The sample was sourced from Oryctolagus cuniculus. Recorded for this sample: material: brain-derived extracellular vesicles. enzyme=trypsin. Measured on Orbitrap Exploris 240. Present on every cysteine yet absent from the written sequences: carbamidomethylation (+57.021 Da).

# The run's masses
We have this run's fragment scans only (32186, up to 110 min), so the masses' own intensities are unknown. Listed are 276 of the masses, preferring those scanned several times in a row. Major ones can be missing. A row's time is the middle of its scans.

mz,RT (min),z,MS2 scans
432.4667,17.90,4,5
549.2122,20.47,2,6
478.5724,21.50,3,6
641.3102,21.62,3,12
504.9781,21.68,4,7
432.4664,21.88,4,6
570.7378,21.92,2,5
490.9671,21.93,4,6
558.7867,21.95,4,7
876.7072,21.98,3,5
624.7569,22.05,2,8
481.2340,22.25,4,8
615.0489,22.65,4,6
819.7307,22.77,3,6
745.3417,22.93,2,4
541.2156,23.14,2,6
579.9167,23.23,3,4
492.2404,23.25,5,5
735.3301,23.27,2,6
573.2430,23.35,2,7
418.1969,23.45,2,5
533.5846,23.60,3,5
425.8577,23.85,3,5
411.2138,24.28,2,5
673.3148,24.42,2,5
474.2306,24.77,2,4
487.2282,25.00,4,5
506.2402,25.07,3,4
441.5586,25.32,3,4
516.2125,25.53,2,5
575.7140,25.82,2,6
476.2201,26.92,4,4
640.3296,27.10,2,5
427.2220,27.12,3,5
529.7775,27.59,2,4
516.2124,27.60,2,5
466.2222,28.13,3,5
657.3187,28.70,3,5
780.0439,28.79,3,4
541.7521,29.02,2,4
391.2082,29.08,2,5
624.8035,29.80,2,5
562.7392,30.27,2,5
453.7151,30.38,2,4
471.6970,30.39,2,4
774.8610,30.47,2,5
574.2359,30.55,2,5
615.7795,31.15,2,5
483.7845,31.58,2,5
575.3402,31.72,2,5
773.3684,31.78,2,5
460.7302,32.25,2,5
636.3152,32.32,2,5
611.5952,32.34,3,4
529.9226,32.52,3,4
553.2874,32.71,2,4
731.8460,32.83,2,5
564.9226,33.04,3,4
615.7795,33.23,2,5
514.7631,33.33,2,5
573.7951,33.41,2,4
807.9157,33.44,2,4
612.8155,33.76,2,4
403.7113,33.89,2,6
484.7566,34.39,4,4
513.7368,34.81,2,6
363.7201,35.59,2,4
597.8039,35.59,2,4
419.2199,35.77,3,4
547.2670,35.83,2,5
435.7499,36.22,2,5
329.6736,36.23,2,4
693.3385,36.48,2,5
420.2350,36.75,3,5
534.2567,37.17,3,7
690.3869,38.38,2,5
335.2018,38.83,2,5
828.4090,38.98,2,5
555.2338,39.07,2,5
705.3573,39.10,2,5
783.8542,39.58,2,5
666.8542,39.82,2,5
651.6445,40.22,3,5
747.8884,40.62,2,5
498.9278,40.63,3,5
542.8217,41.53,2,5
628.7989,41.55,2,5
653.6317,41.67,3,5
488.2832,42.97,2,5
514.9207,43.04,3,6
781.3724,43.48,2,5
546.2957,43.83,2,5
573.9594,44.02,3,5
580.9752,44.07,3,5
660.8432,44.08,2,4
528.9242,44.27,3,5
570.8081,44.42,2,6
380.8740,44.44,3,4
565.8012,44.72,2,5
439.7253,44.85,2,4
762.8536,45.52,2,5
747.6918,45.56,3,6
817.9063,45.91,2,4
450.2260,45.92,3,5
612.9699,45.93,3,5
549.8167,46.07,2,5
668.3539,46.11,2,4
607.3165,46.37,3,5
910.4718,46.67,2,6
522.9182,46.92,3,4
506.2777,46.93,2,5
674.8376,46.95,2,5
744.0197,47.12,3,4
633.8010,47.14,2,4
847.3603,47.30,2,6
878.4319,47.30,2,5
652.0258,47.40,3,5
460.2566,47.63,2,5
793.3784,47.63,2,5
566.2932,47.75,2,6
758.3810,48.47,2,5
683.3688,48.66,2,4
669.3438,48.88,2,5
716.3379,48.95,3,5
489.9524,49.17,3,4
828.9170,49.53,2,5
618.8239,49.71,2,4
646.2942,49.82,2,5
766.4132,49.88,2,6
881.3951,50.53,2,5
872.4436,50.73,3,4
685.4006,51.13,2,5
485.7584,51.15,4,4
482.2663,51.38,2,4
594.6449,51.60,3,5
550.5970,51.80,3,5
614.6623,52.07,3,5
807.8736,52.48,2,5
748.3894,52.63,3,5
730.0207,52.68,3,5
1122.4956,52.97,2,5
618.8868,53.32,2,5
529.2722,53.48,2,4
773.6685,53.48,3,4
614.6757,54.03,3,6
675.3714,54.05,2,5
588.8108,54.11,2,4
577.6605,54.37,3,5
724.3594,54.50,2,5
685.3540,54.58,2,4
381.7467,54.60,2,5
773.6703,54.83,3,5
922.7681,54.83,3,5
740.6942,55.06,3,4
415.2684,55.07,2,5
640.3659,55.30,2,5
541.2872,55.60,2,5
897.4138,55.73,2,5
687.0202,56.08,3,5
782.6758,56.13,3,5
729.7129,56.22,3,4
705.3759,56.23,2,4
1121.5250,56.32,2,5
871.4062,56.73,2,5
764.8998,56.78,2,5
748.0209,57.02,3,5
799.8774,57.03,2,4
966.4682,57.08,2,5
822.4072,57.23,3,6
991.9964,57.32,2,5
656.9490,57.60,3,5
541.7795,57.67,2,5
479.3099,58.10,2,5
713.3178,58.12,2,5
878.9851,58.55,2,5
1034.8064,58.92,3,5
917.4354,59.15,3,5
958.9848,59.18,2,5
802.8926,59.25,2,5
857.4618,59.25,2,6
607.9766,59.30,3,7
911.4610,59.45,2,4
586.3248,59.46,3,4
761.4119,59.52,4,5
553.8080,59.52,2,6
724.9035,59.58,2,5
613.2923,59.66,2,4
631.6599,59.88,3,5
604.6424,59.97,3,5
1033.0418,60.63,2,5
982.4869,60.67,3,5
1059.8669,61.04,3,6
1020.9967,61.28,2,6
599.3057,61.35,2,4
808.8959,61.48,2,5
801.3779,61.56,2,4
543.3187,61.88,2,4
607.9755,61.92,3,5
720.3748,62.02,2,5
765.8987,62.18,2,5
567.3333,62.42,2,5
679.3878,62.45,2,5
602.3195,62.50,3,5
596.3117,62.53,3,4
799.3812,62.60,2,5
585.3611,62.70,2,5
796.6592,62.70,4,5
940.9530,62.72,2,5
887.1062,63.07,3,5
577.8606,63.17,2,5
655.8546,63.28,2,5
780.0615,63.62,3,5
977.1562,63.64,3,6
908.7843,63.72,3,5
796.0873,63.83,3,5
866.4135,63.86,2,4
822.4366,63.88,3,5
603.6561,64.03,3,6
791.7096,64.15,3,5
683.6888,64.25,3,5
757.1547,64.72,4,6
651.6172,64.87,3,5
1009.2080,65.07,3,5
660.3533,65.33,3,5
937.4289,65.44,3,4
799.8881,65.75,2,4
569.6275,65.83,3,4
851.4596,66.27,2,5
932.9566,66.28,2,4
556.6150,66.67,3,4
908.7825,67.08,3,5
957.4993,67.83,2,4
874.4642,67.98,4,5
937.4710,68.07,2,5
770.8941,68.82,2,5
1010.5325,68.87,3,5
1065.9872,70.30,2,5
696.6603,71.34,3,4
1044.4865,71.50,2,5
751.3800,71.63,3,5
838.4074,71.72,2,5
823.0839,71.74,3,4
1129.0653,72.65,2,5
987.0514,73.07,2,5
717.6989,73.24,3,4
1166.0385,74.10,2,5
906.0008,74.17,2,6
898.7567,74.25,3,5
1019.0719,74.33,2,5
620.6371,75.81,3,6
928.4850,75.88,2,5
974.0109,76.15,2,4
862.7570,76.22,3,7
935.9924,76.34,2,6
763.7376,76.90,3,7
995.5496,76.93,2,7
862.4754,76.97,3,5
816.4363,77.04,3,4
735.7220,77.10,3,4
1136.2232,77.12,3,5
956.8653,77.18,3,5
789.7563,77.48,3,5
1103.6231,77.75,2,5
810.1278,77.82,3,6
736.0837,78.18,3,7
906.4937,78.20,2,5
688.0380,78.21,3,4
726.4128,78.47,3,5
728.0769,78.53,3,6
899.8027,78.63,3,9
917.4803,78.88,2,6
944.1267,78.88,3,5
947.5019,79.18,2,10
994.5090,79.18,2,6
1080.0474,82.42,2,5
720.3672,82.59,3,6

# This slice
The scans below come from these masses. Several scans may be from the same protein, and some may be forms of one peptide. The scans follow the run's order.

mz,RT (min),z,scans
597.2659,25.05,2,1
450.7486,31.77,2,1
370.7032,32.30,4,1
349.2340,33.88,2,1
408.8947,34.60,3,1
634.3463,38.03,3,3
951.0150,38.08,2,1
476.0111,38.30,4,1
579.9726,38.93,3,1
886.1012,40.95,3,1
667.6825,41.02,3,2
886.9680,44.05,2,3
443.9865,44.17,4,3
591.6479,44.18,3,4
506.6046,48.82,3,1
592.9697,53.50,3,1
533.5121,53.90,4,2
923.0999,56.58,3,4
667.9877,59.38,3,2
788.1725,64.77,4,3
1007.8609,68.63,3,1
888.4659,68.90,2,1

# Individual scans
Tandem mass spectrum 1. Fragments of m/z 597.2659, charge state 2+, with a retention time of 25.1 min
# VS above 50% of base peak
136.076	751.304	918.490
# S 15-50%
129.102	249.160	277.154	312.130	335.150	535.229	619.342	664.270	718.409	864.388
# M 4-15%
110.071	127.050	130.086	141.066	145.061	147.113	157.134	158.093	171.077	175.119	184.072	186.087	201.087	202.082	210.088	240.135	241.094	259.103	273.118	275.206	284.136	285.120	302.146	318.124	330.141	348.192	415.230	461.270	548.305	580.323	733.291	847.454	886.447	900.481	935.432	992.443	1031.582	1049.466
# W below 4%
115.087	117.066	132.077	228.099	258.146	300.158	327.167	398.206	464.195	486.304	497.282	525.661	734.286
Sequence: GSGGAISEAECR (secure)
From: PHD finger protein 24 (PHF24, G1TD29)
Annotation:
m/z 751.304: y6+
m/z 864.388: y7+
m/z 535.229: y4+
m/z 335.150: y2+
m/z 664.270: y5+
m/z 312.130: b5-H2O+
m/z 175.119: y1+
m/z 330.141: b5+
m/z 935.432: y8+
m/z 302.146: a5+
m/z 186.087: internal GGA
m/z 184.072: b3-H2O+
m/z 318.124: y2-NH3+
m/z 1049.466: y10+
m/z 273.118: internal SGGA
m/z 992.443: y9+
m/z 259.103: b4+
m/z 201.087: internal EA
m/z 202.082: b3+
m/z 145.061: b2+
m/z 127.050: b2-H2O+
m/z 158.093: y1-NH3+
m/z 733.291: y6-H2O+
m/z 241.094: b4-H2O+
m/z 464.195: y3+
m/z 117.066: a2+
Further peaks fit a co-eluting peptide: YLAEVASGEKK/2 at m/z 597.82, with y1+ 147.113, y2+ 275.206, b2+ 277.154, b3+ 348.192, y4+ 461.270, y5+ 548.305, y6+ 619.342, y7+ 718.409, y8+ 847.454, y9+ 918.490

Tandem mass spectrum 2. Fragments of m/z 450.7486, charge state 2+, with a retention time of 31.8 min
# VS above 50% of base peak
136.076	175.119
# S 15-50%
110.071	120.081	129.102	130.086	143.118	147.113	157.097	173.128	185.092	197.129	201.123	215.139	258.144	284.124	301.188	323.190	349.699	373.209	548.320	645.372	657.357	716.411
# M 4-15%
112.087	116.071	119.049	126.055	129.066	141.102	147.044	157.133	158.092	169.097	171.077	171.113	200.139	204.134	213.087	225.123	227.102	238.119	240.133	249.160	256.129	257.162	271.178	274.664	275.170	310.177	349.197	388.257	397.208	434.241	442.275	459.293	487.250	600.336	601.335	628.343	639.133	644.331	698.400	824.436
Sequence: SPAPPLYR (probable)
From: Large ribosomal subunit protein eL20 (RPL18A, G1TTY7)
Annotation:
m/z 136.076: Y immonium
m/z 175.119: y1+
m/z 645.372: y5+
m/z 185.092: b2+
m/z 548.320: y4+
m/z 157.097: a2+
m/z 323.190: y5++
m/z 716.411: y6+
m/z 158.092: y1-NH3+
m/z 256.129: b3+
m/z 238.119: b3-H2O+
m/z 112.087: R-NH3 immonium
m/z 274.664: y4++
m/z 434.241: y3-NH3+
m/z 628.343: y5-NH3+
Further peaks fit a co-eluting peptide: ELGLNPEK/2 at m/z 450.24, with y1+ 147.113, y3+ 373.209, y4+ 487.250, y5+ 600.336, y6+ 657.357

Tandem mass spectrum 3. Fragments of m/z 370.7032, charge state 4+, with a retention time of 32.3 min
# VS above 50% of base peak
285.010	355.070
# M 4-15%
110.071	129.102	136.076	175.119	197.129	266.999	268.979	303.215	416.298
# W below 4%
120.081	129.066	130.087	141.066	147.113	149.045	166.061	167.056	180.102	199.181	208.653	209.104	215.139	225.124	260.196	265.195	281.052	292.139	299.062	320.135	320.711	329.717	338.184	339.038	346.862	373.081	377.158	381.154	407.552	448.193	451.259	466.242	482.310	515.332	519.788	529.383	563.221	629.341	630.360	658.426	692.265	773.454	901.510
Sequence: ELQAHGADELLKR (secure)
From: Arp2/3 complex 34 kDa subunit (ARPC2, G1SP34)
Annotation:
m/z 416.298: y3+
m/z 110.071: H immonium
m/z 175.119: y1+
m/z 303.215: y2+
m/z 346.862: y9+++
m/z 451.259: y8++
m/z 529.383: y4+
m/z 320.711: y5-H2O++
m/z 519.788: y9++
m/z 215.139: a2+
m/z 265.195: y4++
m/z 225.124: b2-H2O+
m/z 773.454: y6+
m/z 901.510: y8+
m/z 329.717: y5++
m/z 658.426: y5+
m/z 208.653: y3++

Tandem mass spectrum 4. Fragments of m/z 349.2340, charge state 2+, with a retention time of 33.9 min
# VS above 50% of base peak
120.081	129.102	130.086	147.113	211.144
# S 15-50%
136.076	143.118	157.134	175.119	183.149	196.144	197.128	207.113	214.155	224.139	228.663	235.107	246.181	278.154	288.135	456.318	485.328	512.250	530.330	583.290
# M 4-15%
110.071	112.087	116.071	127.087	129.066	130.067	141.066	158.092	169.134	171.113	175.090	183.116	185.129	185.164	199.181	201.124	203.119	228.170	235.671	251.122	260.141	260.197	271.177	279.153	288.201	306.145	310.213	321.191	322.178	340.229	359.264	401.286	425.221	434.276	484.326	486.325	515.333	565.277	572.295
Sequence: AGIPVLK (secure)
From: Multidrug resistance-associated protein 1-like (G1TK54)
Annotation:
m/z 147.113: y1+
m/z 129.102: y1-H2O+
m/z 130.086: y1-NH3+
m/z 456.318: y4+
m/z 224.139: b3-H2O+
m/z 214.155: a3+
m/z 228.663: y4++
m/z 129.066: b2+
m/z 359.264: y3+
m/z 310.213: internal IPV
m/z 260.197: y2+
m/z 321.191: b4-H2O+
m/z 340.229: parent-H2O++

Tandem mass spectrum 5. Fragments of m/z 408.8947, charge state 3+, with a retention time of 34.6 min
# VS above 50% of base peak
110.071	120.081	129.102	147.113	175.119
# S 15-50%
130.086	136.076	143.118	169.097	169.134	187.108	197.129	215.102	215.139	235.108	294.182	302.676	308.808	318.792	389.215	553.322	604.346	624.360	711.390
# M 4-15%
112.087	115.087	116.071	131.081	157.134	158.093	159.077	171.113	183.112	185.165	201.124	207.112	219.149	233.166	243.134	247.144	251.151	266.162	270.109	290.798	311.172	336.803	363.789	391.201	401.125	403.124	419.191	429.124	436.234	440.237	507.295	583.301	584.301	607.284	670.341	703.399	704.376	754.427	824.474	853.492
Sequence: IESALSALHQR (secure)
From: Neuronal pentraxin 1 (NPTX1, G1T4G4)
Annotation:
m/z 175.119: y1+
m/z 110.071: H immonium
m/z 711.390: y6+
m/z 215.139: a2+
m/z 553.322: y4+
m/z 624.360: y5+
m/z 824.474: y7+
m/z 440.237: y3+
m/z 112.087: R-NH3 immonium
m/z 158.093: y1-NH3+
m/z 243.134: b2+

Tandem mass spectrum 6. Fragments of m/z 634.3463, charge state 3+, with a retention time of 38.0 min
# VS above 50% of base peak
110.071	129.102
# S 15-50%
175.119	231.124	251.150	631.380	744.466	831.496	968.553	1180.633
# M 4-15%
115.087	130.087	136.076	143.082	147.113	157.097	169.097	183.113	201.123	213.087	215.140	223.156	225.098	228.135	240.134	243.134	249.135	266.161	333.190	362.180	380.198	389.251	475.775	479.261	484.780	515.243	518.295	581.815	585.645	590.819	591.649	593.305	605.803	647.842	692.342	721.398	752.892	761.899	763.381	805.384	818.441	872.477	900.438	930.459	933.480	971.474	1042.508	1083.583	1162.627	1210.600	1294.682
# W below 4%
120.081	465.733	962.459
Sequence: KHLEVNPDHSIIETLR (secure)
From: Heat shock protein HSP 90-alpha (HSP90AA1, P30946)
Annotation:
m/z 110.071: H immonium
m/z 831.496: y7+
m/z 744.466: y6+
m/z 631.380: y5+
m/z 968.553: y8+
m/z 1180.633: y10+
m/z 175.119: y1+
m/z 251.150: internal HL
m/z 243.134: internal LE
m/z 223.156: internal HL-CO
m/z 590.819: y10++
m/z 484.780: y8++
m/z 518.295: y4+
m/z 933.480: b8+
m/z 266.161: b2+
m/z 389.251: y3+
m/z 581.815: y10-H2O++
m/z 721.398: b6+
m/z 213.087: internal PD
m/z 215.140: internal TL
m/z 591.649: y15+++
m/z 475.775: y8-H2O++
m/z 752.892: y13-H2O++
m/z 1083.583: y9+
m/z 761.899: y13++
m/z 183.113: internal SI-H2O
m/z 201.123: internal SI
m/z 647.842: y11++
m/z 1294.682: y11+
m/z 225.098: internal HS
m/z 249.135: b2-NH3+
m/z 479.261: internal HLEV
m/z 1162.627: y10-H2O+
Further peaks fit a co-eluting peptide: GVAASTSDPAAAHAMLDSAR/3 at m/z 633.64, with b2+ 157.097, b3+ 228.135, y3+ 333.190, y6+ 692.342, y7+ 763.381, y8+ 900.438, y9+ 971.474, y10+ 1042.508, y12+ 1210.600

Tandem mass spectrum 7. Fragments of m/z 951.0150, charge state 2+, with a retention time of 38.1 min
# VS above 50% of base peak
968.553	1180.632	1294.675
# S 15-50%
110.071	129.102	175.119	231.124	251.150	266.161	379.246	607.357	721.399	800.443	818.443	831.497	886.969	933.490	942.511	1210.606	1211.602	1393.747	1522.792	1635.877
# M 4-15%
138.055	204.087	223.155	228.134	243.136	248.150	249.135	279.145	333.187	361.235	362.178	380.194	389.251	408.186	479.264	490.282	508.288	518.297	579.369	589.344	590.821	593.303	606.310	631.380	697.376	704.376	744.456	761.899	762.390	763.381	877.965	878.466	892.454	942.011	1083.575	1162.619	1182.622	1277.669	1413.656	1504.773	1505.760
Same neutral mass as scan 6, in a different charge state and at about the same time. Shared peaks include scan 6's y6+, y7+, y8+, y9+, y10+, y10++, y11+ and y13++.
Sequence: KHLEVNPDHSIIETLR (secure)
From: Heat shock protein HSP 90-alpha (HSP90AA1, P30946)
Annotation:
m/z 1180.632: y10+
m/z 1294.675: y11+
m/z 968.553: y8+
m/z 886.969: y15++
m/z 1393.747: y12+
m/z 1522.792: y13+
m/z 1635.877: y14+
m/z 110.071: H immonium
m/z 721.399: b6+
m/z 266.161: b2+
m/z 607.357: b5+
m/z 942.511: parent-NH3++
m/z 251.150: internal HL
m/z 175.119: y1+
m/z 379.246: b3+
m/z 800.443: b7-H2O+
m/z 831.497: y7+
m/z 508.288: b4+
m/z 942.011: parent-H2O++
m/z 380.194: internal HLE
m/z 389.251: y3+
m/z 1083.575: y9+
m/z 479.264: internal HLEV
m/z 361.235: b3-H2O+
m/z 704.376: b6-NH3+
m/z 223.155: internal HL-CO
m/z 631.380: y5+
m/z 518.297: y4+
m/z 878.466: y15-H2O++ isotope
m/z 1505.760: y13-NH3+
m/z 589.344: b5-H2O+
m/z 761.899: y13++
m/z 243.136: internal LE
m/z 590.821: y10++
m/z 249.135: b2-NH3+
m/z 744.456: y6+
m/z 248.150: b2-H2O+
m/z 1504.773: y13-H2O+
m/z 877.965: y15-H2O++
m/z 1162.619: y10-H2O+
m/z 490.282: b4-H2O+
m/z 697.376: y12++

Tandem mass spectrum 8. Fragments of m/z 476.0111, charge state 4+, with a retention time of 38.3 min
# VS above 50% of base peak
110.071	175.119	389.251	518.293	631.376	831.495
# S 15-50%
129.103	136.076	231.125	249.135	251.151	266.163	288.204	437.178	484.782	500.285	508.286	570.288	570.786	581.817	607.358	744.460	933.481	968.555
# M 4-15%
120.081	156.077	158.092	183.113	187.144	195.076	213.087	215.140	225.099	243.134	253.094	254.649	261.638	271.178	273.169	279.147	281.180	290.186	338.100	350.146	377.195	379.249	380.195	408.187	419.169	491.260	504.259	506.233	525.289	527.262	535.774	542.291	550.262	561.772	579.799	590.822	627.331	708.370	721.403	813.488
The same neutral mass as scan 7, at another charge and at about the same time. Recurring here: scan 7's y1+, y3+, y4+, y5+, y6+, y7+, y8+ and y10++.
Sequence: KHLEVNPDHSIIETLR (secure)
From: Heat shock protein HSP 90-alpha (HSP90AA1, P30946)
Annotation:
m/z 110.071: H immonium
m/z 518.293: y4+
m/z 175.119: y1+
m/z 389.251: y3+
m/z 631.376: y5+
m/z 831.495: y7+
m/z 744.460: y6+
m/z 484.782: y8++
m/z 508.286: b4+
m/z 266.163: b2+
m/z 607.358: b5+
m/z 249.135: b2-NH3+
m/z 570.786: b10-NH3++
m/z 570.288: b10-H2O++
m/z 500.285: y4-H2O+
m/z 288.204: y2+
m/z 581.817: y10-H2O++
m/z 251.151: internal HL
m/z 933.481: b8+
m/z 968.555: y8+
m/z 437.178: internal PDHS
m/z 225.099: internal HS
m/z 158.092: y1-NH3+
m/z 253.094: internal DH
m/z 721.403: b6+
m/z 535.774: b9++
m/z 590.822: y10++
m/z 379.249: b3+
m/z 491.260: b4-NH3+
m/z 187.144: internal TL-CO
m/z 215.140: internal TL
m/z 213.087: internal PD
m/z 243.134: internal LE
m/z 550.262: internal PDHSI
m/z 527.262: b9-NH3++
m/z 542.291: y9++
m/z 271.178: y2-NH3+
m/z 254.649: b4++
m/z 350.146: internal PDH
m/z 380.195: internal HLE
m/z 813.488: y7-H2O+

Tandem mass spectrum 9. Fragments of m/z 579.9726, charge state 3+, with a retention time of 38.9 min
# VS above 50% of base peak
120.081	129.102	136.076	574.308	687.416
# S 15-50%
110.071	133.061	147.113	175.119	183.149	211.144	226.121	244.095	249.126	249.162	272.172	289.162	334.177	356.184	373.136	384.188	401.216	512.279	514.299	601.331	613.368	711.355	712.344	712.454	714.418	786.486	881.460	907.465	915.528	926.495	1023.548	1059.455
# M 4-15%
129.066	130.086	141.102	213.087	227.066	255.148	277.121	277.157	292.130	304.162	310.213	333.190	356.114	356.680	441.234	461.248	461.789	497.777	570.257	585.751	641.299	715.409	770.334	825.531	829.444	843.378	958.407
Sequence: KLDDDKPPDISLEPR (secure)
From: PHD finger protein 24 (PHF24, G1TD29)
Annotation:
m/z 1023.548: y9+
m/z 272.172: y2+
m/z 175.119: y1+
m/z 926.495: y8+
m/z 401.216: y3+
m/z 714.418: y6+
m/z 384.188: y3-NH3+
m/z 512.279: y9++
m/z 601.331: y5+
m/z 514.299: y4+
m/z 829.444: y7+
m/z 255.148: y2-NH3+
Further peaks fit a co-eluting peptide: DQEVLLQTGR/2 at m/z 579.81, with b2+ 244.095, y3+ 333.190, b3+ 373.136, y4+ 461.248, y6+ 687.416, y7+ 786.486, y8+ 915.528

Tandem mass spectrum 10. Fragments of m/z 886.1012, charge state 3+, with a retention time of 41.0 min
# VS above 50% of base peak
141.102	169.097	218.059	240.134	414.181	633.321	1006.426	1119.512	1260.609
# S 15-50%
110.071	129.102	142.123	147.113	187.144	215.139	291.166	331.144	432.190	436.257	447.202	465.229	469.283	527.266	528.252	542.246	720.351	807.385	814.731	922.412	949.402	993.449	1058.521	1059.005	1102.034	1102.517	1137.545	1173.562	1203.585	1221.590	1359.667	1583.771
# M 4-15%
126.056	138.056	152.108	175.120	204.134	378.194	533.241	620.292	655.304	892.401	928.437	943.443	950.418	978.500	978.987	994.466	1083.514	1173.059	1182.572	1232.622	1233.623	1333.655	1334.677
Sequence: LTPAASCSVSVSHVGPIADSSPASSSGK (secure)
From: PHD finger protein 24 (PHF24, G1TD29)
Annotation:
m/z 1260.609: y14+
m/z 169.097: internal PA
m/z 240.134: internal PAA
m/z 633.321: y7+
m/z 141.102: internal PA-CO
m/z 110.071: H immonium
m/z 215.139: b2+
m/z 187.144: a2+
m/z 807.385: y9+
m/z 993.449: y11+
m/z 1137.545: y24++
m/z 1203.585: y13+
m/z 720.351: y8+
m/z 1173.562: y25++ isotope
m/z 1359.667: y15+
m/z 922.412: y10+
m/z 436.257: b5-H2O+
m/z 147.113: y1+
m/z 465.229: y5+
m/z 1221.590: y26++
m/z 129.102: y1-H2O+
m/z 291.166: y3+
m/z 1583.771: y17+
m/z 378.194: y4+
m/z 204.134: y2+
m/z 978.500: y21++
m/z 1173.059: y25++

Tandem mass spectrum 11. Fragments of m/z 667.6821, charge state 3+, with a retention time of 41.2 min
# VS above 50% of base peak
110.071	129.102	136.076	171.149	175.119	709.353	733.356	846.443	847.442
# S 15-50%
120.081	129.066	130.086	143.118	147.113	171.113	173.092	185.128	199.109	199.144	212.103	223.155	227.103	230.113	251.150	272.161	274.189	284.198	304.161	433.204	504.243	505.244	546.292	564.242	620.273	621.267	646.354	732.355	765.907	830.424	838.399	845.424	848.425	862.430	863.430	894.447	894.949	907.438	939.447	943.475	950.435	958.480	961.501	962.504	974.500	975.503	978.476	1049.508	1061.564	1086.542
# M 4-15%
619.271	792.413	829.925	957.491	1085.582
Sequence: VVLHLKEDQTEYLEER (secure)
From: Heat shock protein HSP 90-alpha (HSP90AA1, P30946)
Annotation:
m/z 175.119: y1+
m/z 171.149: a2+
m/z 110.071: H immonium
m/z 709.353: y5+
m/z 136.076: Y immonium
m/z 199.144: b2+
m/z 838.399: y6+
m/z 304.161: y2+
m/z 1049.508: y8-H2O+
m/z 845.424: y13++
m/z 939.447: y7+
m/z 546.292: y4+
m/z 433.204: y3+

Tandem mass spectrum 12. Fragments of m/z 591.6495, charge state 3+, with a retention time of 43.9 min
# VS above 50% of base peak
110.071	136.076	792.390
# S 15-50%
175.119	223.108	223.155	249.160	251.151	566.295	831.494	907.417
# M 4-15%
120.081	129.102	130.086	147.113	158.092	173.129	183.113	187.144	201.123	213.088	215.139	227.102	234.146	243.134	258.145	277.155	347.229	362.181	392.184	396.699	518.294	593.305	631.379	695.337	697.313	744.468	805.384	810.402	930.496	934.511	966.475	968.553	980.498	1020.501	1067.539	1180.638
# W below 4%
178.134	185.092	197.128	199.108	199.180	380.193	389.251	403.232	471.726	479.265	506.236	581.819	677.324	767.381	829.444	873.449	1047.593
Relative to scan 8, this peptide measures about 128.09 Da lighter. Shared peaks include that scan's y1+, y3+, y4+, y5+, y6+, y7+ and y8+. Moved by the same mass, divided by the ion's charge: that scan's b4+ to 380.193 (b3+ here), b5+ to 479.265 (b4+ here), b6+ to 593.305 (b5+ here), b8+ to 805.384 (b7+ here), b9++ to 471.726 (b8++ here).
Sequence: HLEVNPDHSIIETLR (secure)
From: Heat shock protein HSP 90-alpha (HSP90AA1, P30946)
Annotation:
m/z 110.071: H immonium
m/z 175.119: y1+
m/z 831.494: y7+
m/z 223.155: a2+
m/z 251.151: b2+
m/z 631.379: y5+
m/z 744.468: y6+
m/z 805.384: b7+
m/z 593.305: b5+
m/z 968.553: y8+
m/z 1180.638: y10+
m/z 518.294: y4+
m/z 158.092: y1-NH3+
m/z 362.181: b3-H2O+
m/z 479.265: b4+
m/z 471.726: b8++
m/z 389.251: y3+
m/z 380.193: b3+
m/z 506.236: b9-H2O++
m/z 581.819: y10-H2O++
Further peaks fit a co-eluting peptide: YLDPEYIDR/2 at m/z 592.28, with b2+ 277.155, b3+ 392.184, y3+ 403.232, y4+ 566.295, y5+ 695.337, y6+ 792.390, y7+ 907.417, y8+ 1020.501

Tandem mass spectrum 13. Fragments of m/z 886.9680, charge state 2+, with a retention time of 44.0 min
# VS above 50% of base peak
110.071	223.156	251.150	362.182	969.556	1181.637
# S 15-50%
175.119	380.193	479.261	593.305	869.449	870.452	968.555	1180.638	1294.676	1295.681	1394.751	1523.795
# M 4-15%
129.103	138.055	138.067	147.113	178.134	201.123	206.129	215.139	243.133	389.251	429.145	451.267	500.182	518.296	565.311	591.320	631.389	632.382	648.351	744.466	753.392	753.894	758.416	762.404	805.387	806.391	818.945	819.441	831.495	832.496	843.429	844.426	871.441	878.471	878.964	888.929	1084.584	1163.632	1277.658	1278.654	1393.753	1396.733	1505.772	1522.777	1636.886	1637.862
The same neutral mass as scan 12, in a different charge state and at about the same time. Recurring here: scan 12's b7+, y1+, y3+, y4+, y6+, y7+, y8+ and y10+.
Sequence: HLEVNPDHSIIETLR (secure)
From: Heat shock protein HSP 90-alpha (HSP90AA1, P30946)
Annotation:
m/z 110.071: H immonium
m/z 251.150: b2+
m/z 223.156: a2+
m/z 362.182: b3-H2O+
m/z 968.555: y8+
m/z 1180.638: y10+
m/z 380.193: b3+
m/z 175.119: y1+
m/z 593.305: b5+
m/z 479.261: b4+
m/z 1294.676: y11+
m/z 831.495: y7+
m/z 389.251: y3+
m/z 243.133: internal LE
m/z 451.267: a4+
m/z 518.296: y4+
m/z 1505.772: y13-NH3+
m/z 1522.777: y13+
m/z 744.466: y6+
m/z 565.311: a5+
m/z 1277.658: y11-NH3+
m/z 805.387: b7+
m/z 215.139: internal TL
m/z 201.123: internal SI
m/z 1393.753: y12+

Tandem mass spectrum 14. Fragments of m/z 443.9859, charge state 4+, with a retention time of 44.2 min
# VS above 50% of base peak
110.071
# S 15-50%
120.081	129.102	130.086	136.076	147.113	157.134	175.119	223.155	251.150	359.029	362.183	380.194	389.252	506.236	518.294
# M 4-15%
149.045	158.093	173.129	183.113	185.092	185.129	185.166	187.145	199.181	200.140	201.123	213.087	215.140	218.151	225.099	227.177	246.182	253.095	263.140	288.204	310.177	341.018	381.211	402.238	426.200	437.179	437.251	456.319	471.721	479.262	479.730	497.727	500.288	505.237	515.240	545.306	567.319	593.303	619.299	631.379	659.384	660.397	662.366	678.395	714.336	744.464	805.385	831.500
Same neutral mass as scan 13, in a different charge state and at about the same time. The peaks in common include that scan's b4+, b5+, b7+, y1+, y3+, y4+, y6+ and y7+.
Sequence: HLEVNPDHSIIETLR (secure)
From: Heat shock protein HSP 90-alpha (HSP90AA1, P30946)
Annotation:
m/z 110.071: H immonium
m/z 518.294: y4+
m/z 251.150: b2+
m/z 175.119: y1+
m/z 389.252: y3+
m/z 362.183: b3-H2O+
m/z 506.236: b9-H2O++
m/z 380.194: b3+
m/z 223.155: a2+
m/z 631.379: y5+
m/z 201.123: internal SI
m/z 213.087: internal PD
m/z 225.099: internal HS
m/z 173.129: internal SI-CO
m/z 500.288: y4-H2O+
m/z 831.500: y7+
m/z 199.181: internal II-CO
m/z 288.204: y2+
m/z 515.240: b9++
m/z 479.262: b4+
m/z 471.721: b8++
m/z 805.385: b7+
m/z 185.092: internal PD-CO
m/z 183.113: internal SI-H2O
m/z 215.140: internal TL
m/z 158.093: y1-NH3+
m/z 744.464: y6+
m/z 593.303: b5+
m/z 253.095: internal DH
m/z 437.179: internal PDHS
m/z 227.177: internal II
m/z 187.145: internal TL-CO
m/z 426.200: internal VNPD

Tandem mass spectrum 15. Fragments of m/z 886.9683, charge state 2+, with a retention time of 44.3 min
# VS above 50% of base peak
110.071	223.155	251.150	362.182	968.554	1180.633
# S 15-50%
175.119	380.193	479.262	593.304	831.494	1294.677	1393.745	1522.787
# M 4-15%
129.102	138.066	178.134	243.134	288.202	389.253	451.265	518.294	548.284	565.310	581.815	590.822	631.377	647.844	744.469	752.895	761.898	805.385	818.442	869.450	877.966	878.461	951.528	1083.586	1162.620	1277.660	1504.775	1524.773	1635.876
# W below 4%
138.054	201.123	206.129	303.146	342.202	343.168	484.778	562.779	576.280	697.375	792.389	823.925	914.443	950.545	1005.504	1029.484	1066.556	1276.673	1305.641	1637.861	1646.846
The same precursor as scan 13 and at about the same time. Shared peaks include that scan's y4+, y6+, y7+, y8+, y10+, y11+, y12+ and y13+.
Sequence: HLEVNPDHSIIETLR (secure)
From: Heat shock protein HSP 90-alpha (HSP90AA1, P30946)
Annotation:
m/z 1180.633: y10+
m/z 251.150: b2+
m/z 110.071: H immonium
m/z 968.554: y8+
m/z 223.155: a2+
m/z 362.182: b3-H2O+
m/z 1294.677: y11+
m/z 1522.787: y13+
m/z 1393.745: y12+
m/z 380.193: b3+
m/z 593.304: b5+
m/z 479.262: b4+
m/z 175.119: y1+
m/z 831.494: y7+
m/z 878.461: parent-NH3++
m/z 389.253: y3+
m/z 818.442: y14++
m/z 1083.586: y9+
m/z 877.966: parent-H2O++
m/z 451.265: a4+
m/z 1277.660: y11-NH3+
m/z 761.898: y13++
m/z 631.377: y5+
m/z 805.385: b7+
m/z 1635.876: y14+
m/z 243.134: internal LE
m/z 1504.775: y13-H2O+
m/z 744.469: y6+
m/z 590.822: y10++
m/z 518.294: y4+
m/z 288.202: y2+
m/z 565.310: a5+
m/z 752.895: y13-H2O++
m/z 1162.620: y10-H2O+
m/z 647.844: y11++
m/z 951.528: y8-NH3+
m/z 581.815: y10-H2O++
m/z 1276.673: y11-H2O+
m/z 576.280: b5-NH3+
m/z 201.123: internal SI
m/z 1066.556: y9-NH3+
m/z 484.778: y8++
m/z 697.375: y12++
m/z 342.202: internal LEV
m/z 562.779: b10-H2O++
m/z 1029.484: b9+
m/z 950.545: y8-H2O+

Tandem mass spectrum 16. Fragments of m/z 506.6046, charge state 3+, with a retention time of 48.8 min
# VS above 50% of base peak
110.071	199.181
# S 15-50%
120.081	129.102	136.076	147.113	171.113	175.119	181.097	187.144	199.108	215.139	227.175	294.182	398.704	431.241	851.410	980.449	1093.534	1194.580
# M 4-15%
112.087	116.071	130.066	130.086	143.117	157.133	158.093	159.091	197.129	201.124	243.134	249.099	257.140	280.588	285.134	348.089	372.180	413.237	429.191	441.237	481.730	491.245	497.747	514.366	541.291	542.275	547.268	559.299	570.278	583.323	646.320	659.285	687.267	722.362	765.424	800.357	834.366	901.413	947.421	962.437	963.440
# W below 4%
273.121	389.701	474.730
Sequence: IIPTLEEYQHFK (secure)
From: Heterogeneous nuclear ribonucleoprotein K (HNRNPK, A0A5F9C3B5)
Annotation:
m/z 199.181: a2+
m/z 110.071: H immonium
m/z 171.113: internal PT-CO
m/z 120.081: F immonium
m/z 136.076: Y immonium
m/z 187.144: internal TL-CO
m/z 199.108: internal PT
m/z 181.097: internal PT-H2O
m/z 431.241: y3+
m/z 980.449: y7+
m/z 294.182: y2+
m/z 129.102: y1-H2O+
m/z 227.175: b2+
m/z 1093.534: y8+
m/z 147.113: y1+
m/z 851.410: y6+
m/z 215.139: internal TL
m/z 1194.580: y9+
m/z 722.362: y5+
m/z 285.134: internal HF
m/z 130.086: y1-NH3+
m/z 542.275: y4-NH3+
m/z 243.134: internal LE
m/z 197.129: internal TL-H2O
m/z 559.299: y4+
m/z 257.140: internal HF-CO
m/z 441.237: internal PTLE
m/z 963.440: y7-H2O+ isotope
m/z 646.320: y10++
m/z 962.437: y7-H2O+
m/z 429.191: internal YQH
m/z 570.278: internal PTLEE
m/z 372.180: internal LEE
m/z 547.268: y8++
m/z 541.291: y4-H2O+

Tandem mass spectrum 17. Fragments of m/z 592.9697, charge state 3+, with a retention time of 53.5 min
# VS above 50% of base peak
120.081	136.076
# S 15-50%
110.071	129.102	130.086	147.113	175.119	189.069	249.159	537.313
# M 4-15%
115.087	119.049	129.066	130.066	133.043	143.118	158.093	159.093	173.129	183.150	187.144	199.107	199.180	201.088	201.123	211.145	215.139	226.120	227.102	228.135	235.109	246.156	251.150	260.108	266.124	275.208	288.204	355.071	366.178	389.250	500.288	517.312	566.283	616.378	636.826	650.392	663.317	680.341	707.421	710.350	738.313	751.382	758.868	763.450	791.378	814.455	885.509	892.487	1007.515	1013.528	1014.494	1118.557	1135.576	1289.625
Sequence: YIDLHQDEFVQTLR (secure)
From: Carnosine dipeptidase 1 (CNDP1, A0A5F9DKP9)
Annotation:
m/z 136.076: Y immonium
m/z 120.081: F immonium
m/z 110.071: H immonium
m/z 175.119: y1+
m/z 249.159: a2+
m/z 517.312: y4+
m/z 1135.576: y9+
m/z 1007.515: y8+
m/z 616.378: y5+
m/z 187.144: internal TL-CO
m/z 389.250: y3+
m/z 366.178: internal DLH
m/z 215.139: internal TL
m/z 228.135: internal VQ
m/z 892.487: y7+
m/z 763.450: y6+
m/z 636.826: y10++
m/z 251.150: internal LH
m/z 288.204: y2+
m/z 500.288: y4-NH3+
m/z 266.124: internal HQ
m/z 158.093: y1-NH3+
m/z 1118.557: y9-NH3+

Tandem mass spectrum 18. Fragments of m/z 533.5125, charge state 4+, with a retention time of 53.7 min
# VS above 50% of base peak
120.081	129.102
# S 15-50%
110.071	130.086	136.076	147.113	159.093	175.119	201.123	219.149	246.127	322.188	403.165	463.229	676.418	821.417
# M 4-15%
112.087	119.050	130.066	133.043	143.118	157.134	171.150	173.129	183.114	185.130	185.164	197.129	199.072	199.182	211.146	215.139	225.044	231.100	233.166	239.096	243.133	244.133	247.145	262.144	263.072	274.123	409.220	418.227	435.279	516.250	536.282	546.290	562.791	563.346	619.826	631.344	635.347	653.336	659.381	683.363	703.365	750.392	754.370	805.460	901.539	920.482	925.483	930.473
Sequence: CLELFTELAEDKEN[Deamidated]YKK (uncertain); else CLELFTELAEDKENYKK at M+1 (outside chance)
From: Heat shock protein HSP 90-alpha (HSP90AA1, P30946), if the peptide is right
Annotation under the best match:
m/z 120.081: F immonium
m/z 129.102: y1-H2O+
m/z 136.076: Y immonium
m/z 147.113: y1+
m/z 403.165: b3+
m/z 130.086: y1-NH3+
m/z 246.127: a2+
m/z 516.250: b4+
m/z 274.123: b2+
m/z 133.043: a1+

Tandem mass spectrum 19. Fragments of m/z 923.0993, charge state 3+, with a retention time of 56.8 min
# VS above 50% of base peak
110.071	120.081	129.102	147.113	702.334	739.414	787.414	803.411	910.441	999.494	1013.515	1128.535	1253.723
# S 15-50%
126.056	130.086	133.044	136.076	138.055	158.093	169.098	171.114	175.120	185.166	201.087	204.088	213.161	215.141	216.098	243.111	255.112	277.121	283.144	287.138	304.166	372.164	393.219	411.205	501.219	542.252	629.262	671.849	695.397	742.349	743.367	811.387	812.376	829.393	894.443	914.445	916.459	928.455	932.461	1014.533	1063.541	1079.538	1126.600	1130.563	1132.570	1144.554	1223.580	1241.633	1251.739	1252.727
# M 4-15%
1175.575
Sequence: none found
Part of the spectrum fits: AYHEQLSVAEITNACFEPANQM[Oxidation]VK/3 at m/z 922.76, with y1+ 147.113, b3+ 372.164, y3+ 393.219, b6+ 742.349, y7+ 803.411, b8+ 928.455, b9+ 999.494, b10+ 1128.535

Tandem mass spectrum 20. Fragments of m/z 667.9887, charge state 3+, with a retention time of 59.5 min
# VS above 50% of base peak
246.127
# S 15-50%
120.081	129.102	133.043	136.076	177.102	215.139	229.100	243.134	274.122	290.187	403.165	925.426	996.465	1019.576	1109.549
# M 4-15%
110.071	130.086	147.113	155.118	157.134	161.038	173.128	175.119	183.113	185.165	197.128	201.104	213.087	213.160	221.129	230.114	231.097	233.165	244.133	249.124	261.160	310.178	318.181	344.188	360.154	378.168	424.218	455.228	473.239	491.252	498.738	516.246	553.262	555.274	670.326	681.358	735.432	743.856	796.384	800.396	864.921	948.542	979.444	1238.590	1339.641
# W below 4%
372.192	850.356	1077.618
Sequence: CLELFTELAEDKENYK (secure)
From: Heat shock protein HSP 90-alpha (HSP90AA1, P30946)
Annotation:
m/z 246.127: a2+
m/z 120.081: F immonium
m/z 996.465: y8+
m/z 133.043: a1+
m/z 403.165: b3+
m/z 215.139: internal LE-CO
m/z 274.122: b2+
m/z 243.134: internal LE
m/z 1109.549: y9+
m/z 129.102: y1-H2O+
m/z 136.076: Y immonium
m/z 925.426: y7+
m/z 147.113: y1+
m/z 681.358: y5+
m/z 796.384: y6+
m/z 1339.641: y11+
m/z 1238.590: y10+
m/z 130.086: y1-NH3+
m/z 670.326: y11++
m/z 233.165: internal LF-CO
m/z 553.262: y4+
m/z 424.218: y3+
m/z 743.856: y12++
m/z 555.274: y9++
m/z 231.097: internal TE
m/z 360.154: internal FTE-H2O
m/z 261.160: internal LF
m/z 249.124: internal FT
m/z 221.129: internal FT-CO
m/z 864.921: y14++
m/z 310.178: y2+
m/z 979.444: y8-NH3+
m/z 213.087: internal TE-H2O
m/z 491.252: internal ELFT
m/z 378.168: internal FTE
m/z 516.246: b4+
m/z 800.396: y13++
m/z 498.738: y8++

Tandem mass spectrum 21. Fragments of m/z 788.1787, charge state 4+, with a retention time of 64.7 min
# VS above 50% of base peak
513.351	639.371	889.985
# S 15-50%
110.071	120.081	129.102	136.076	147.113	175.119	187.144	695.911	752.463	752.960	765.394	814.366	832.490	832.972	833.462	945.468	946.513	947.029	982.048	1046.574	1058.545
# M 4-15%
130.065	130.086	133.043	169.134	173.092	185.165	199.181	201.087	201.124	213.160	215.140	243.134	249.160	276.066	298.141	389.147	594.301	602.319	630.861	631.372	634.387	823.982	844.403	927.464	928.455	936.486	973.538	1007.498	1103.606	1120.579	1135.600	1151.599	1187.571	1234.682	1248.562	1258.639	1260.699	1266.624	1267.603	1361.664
Sequence: KDGNASGTTLLEALDCILPPTRPTDKPLR (probable)
From: Elongation factor 1-alpha 1 (EEF1A1, P68105)
Annotation:
m/z 639.371: y11++
m/z 513.351: y4+
m/z 889.985: y15++
m/z 695.911: y12++
m/z 945.468: b10+
m/z 946.513: y16++
m/z 1046.574: y18++
m/z 175.119: y1+
m/z 982.048: y17++
m/z 1058.545: b11+
m/z 752.960: y13++ isotope
m/z 187.144: internal TL-CO
m/z 752.463: y13++
m/z 814.366: b9-H2O+
m/z 215.140: internal TL
m/z 1258.639: b13+
m/z 630.861: y11-NH3++
m/z 243.134: internal LE
m/z 201.087: internal EA
m/z 594.301: b12++
m/z 927.464: b10-H2O+
m/z 1260.699: y22++
m/z 173.092: internal EA-CO
m/z 389.147: internal LDC
m/z 133.043: C(cam) immonium
m/z 928.455: b10-NH3+
m/z 276.066: internal DC
m/z 973.538: y17-NH3++

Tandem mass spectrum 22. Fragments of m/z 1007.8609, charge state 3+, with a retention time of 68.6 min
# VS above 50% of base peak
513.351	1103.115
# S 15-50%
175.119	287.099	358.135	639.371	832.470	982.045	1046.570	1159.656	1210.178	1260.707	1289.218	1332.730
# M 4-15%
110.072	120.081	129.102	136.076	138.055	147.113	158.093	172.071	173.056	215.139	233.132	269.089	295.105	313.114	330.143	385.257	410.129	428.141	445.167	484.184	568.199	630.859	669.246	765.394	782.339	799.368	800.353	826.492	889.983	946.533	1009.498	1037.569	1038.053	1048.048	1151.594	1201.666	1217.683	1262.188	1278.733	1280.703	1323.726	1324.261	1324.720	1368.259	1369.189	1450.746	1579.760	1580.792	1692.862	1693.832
Relative to scan 21, the neutral mass is about 128.12 Da lighter. The peaks in common include that scan's y1+, y4+, y11++, y15++, y16++, y17++, y18++ and y22++.
Sequence: DGNASGTTLLEALDCILPPTRPTDKPLR (secure)
From: Elongation factor 1-alpha 1 (EEF1A1, P68105)
Annotation:
m/z 513.351: y4+
m/z 1103.115: y19++
m/z 832.470: y14++
m/z 639.371: y11++
m/z 1046.570: y18++
m/z 287.099: b3+
m/z 1332.730: y24++
m/z 1289.218: y23++
m/z 1210.178: y21++
m/z 982.045: y17++
m/z 1159.656: y20++
m/z 1260.707: y22++
m/z 175.119: y1+
m/z 358.135: b4+
m/z 946.533: y16++
m/z 889.983: y15++
m/z 173.056: b2+
m/z 1280.703: y23-NH3++
m/z 269.089: b3-H2O+
m/z 1323.726: y24-H2O++
m/z 428.141: b5-NH3+
m/z 1038.053: y18-NH3++
m/z 630.859: y11-NH3++
m/z 385.257: y3+
m/z 1037.569: y18-H2O++
m/z 172.071: internal GN
m/z 445.167: b5+
m/z 826.492: y7+
m/z 1368.259: y25++
m/z 158.093: y1-NH3+
m/z 800.353: b9-NH3+
m/z 1201.666: y21-NH3++
m/z 330.143: a4+
m/z 799.368: b9-H2O+
m/z 484.184: b6-H2O+
m/z 215.139: internal TL

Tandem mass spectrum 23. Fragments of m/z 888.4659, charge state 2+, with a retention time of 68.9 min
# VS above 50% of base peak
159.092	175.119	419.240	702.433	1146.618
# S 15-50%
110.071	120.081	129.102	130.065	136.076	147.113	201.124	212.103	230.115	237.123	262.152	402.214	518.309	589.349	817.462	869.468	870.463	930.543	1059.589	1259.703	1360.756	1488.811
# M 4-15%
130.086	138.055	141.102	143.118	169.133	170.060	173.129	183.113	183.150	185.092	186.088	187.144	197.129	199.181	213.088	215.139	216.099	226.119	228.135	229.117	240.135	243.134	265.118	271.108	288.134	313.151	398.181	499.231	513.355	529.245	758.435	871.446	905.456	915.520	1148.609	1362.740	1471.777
Sequence: WTQTLSELDLAVPFR (secure)
From: Nuclear migration protein nudC (NUDC, G1SQY8)
Annotation:
m/z 1146.618: y10+
m/z 419.240: y3+
m/z 175.119: y1+
m/z 159.092: W immonium
m/z 702.433: y6+
m/z 120.081: F immonium
m/z 1360.756: y12+
m/z 1259.703: y11+
m/z 930.543: y8+
m/z 1059.589: y9+
m/z 817.462: y7+
m/z 518.309: y4+
m/z 212.103: internal TQ-H2O
m/z 402.214: y3-NH3+
m/z 589.349: y5+
m/z 201.124: internal LS
m/z 230.115: internal TQ
m/z 1488.811: y13+
m/z 215.139: internal TL
m/z 398.181: b3-H2O+
m/z 229.117: internal LD
m/z 499.231: b4-H2O+
m/z 288.134: b2+
m/z 197.129: internal VP
m/z 173.129: internal LS-CO
m/z 187.144: internal TL-CO
m/z 1471.777: y13-NH3+
m/z 183.113: internal LS-H2O
m/z 243.134: internal EL
m/z 169.133: internal VP-CO

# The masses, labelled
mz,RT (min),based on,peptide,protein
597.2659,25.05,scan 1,GSGGAISEAECR,PHF24
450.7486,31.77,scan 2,SPAPPLYR,RPL18A
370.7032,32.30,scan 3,ELQAHGADELLKR,ARPC2
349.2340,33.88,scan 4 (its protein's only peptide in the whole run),AGIPVLK,Multidrug resistance-associated protein 1-like (G1TK54) (rests on one peptide)
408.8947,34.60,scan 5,IESALSALHQR,NPTX1
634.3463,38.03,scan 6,KHLEVNPDHSIIETLR,HSP90AA1
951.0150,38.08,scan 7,KHLEVNPDHSIIETLR,HSP90AA1
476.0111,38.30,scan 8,KHLEVNPDHSIIETLR,HSP90AA1
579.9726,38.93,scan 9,KLDDDKPPDISLEPR,PHF24
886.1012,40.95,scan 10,LTPAASCSVSVSHVGPIADSSPASSSGK,PHF24
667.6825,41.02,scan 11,VVLHLKEDQTEYLEER,HSP90AA1
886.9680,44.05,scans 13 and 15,HLEVNPDHSIIETLR,HSP90AA1
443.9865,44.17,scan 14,HLEVNPDHSIIETLR,HSP90AA1
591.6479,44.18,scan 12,HLEVNPDHSIIETLR,HSP90AA1
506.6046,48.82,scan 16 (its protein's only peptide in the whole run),IIPTLEEYQHFK,HNRNPK (rests on one peptide)
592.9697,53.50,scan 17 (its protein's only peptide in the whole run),YIDLHQDEFVQTLR,CNDP1 (rests on one peptide)
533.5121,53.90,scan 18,CLELFTELAEDKEN[Deamidated]YKK (uncertain),"HSP90AA1, if the peptide is right"
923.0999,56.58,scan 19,not assigned,-
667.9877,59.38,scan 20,CLELFTELAEDKENYK,HSP90AA1
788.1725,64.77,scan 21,KDGNASGTTLLEALDCILPPTRPTDKPLR,EEF1A1
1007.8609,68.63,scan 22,DGNASGTTLLEALDCILPPTRPTDKPLR,EEF1A1
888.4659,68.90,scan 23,WTQTLSELDLAVPFR,NUDC

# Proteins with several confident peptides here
- Scans 1, 9 and 10: 3 peptides of PHD finger protein 24 (PHF24, G1TD29). These scans cover residues 127-141, 323-334 and 345-372 of its 417 residues.
- Scans 6, 7, 8, 11, 12, 13, 14, 15 and 20: 4 peptides of Heat shock protein HSP 90-alpha (HSP90AA1, P30946). These scans cover residues 186-201, 396-411 and 594-609 of its 694 residues. Scan 18 may belong here too.
- Scans 21 and 22: 2 peptides of Elongation factor 1-alpha 1 (EEF1A1, P68105). These scans cover residues 219-247 of its 462 residues.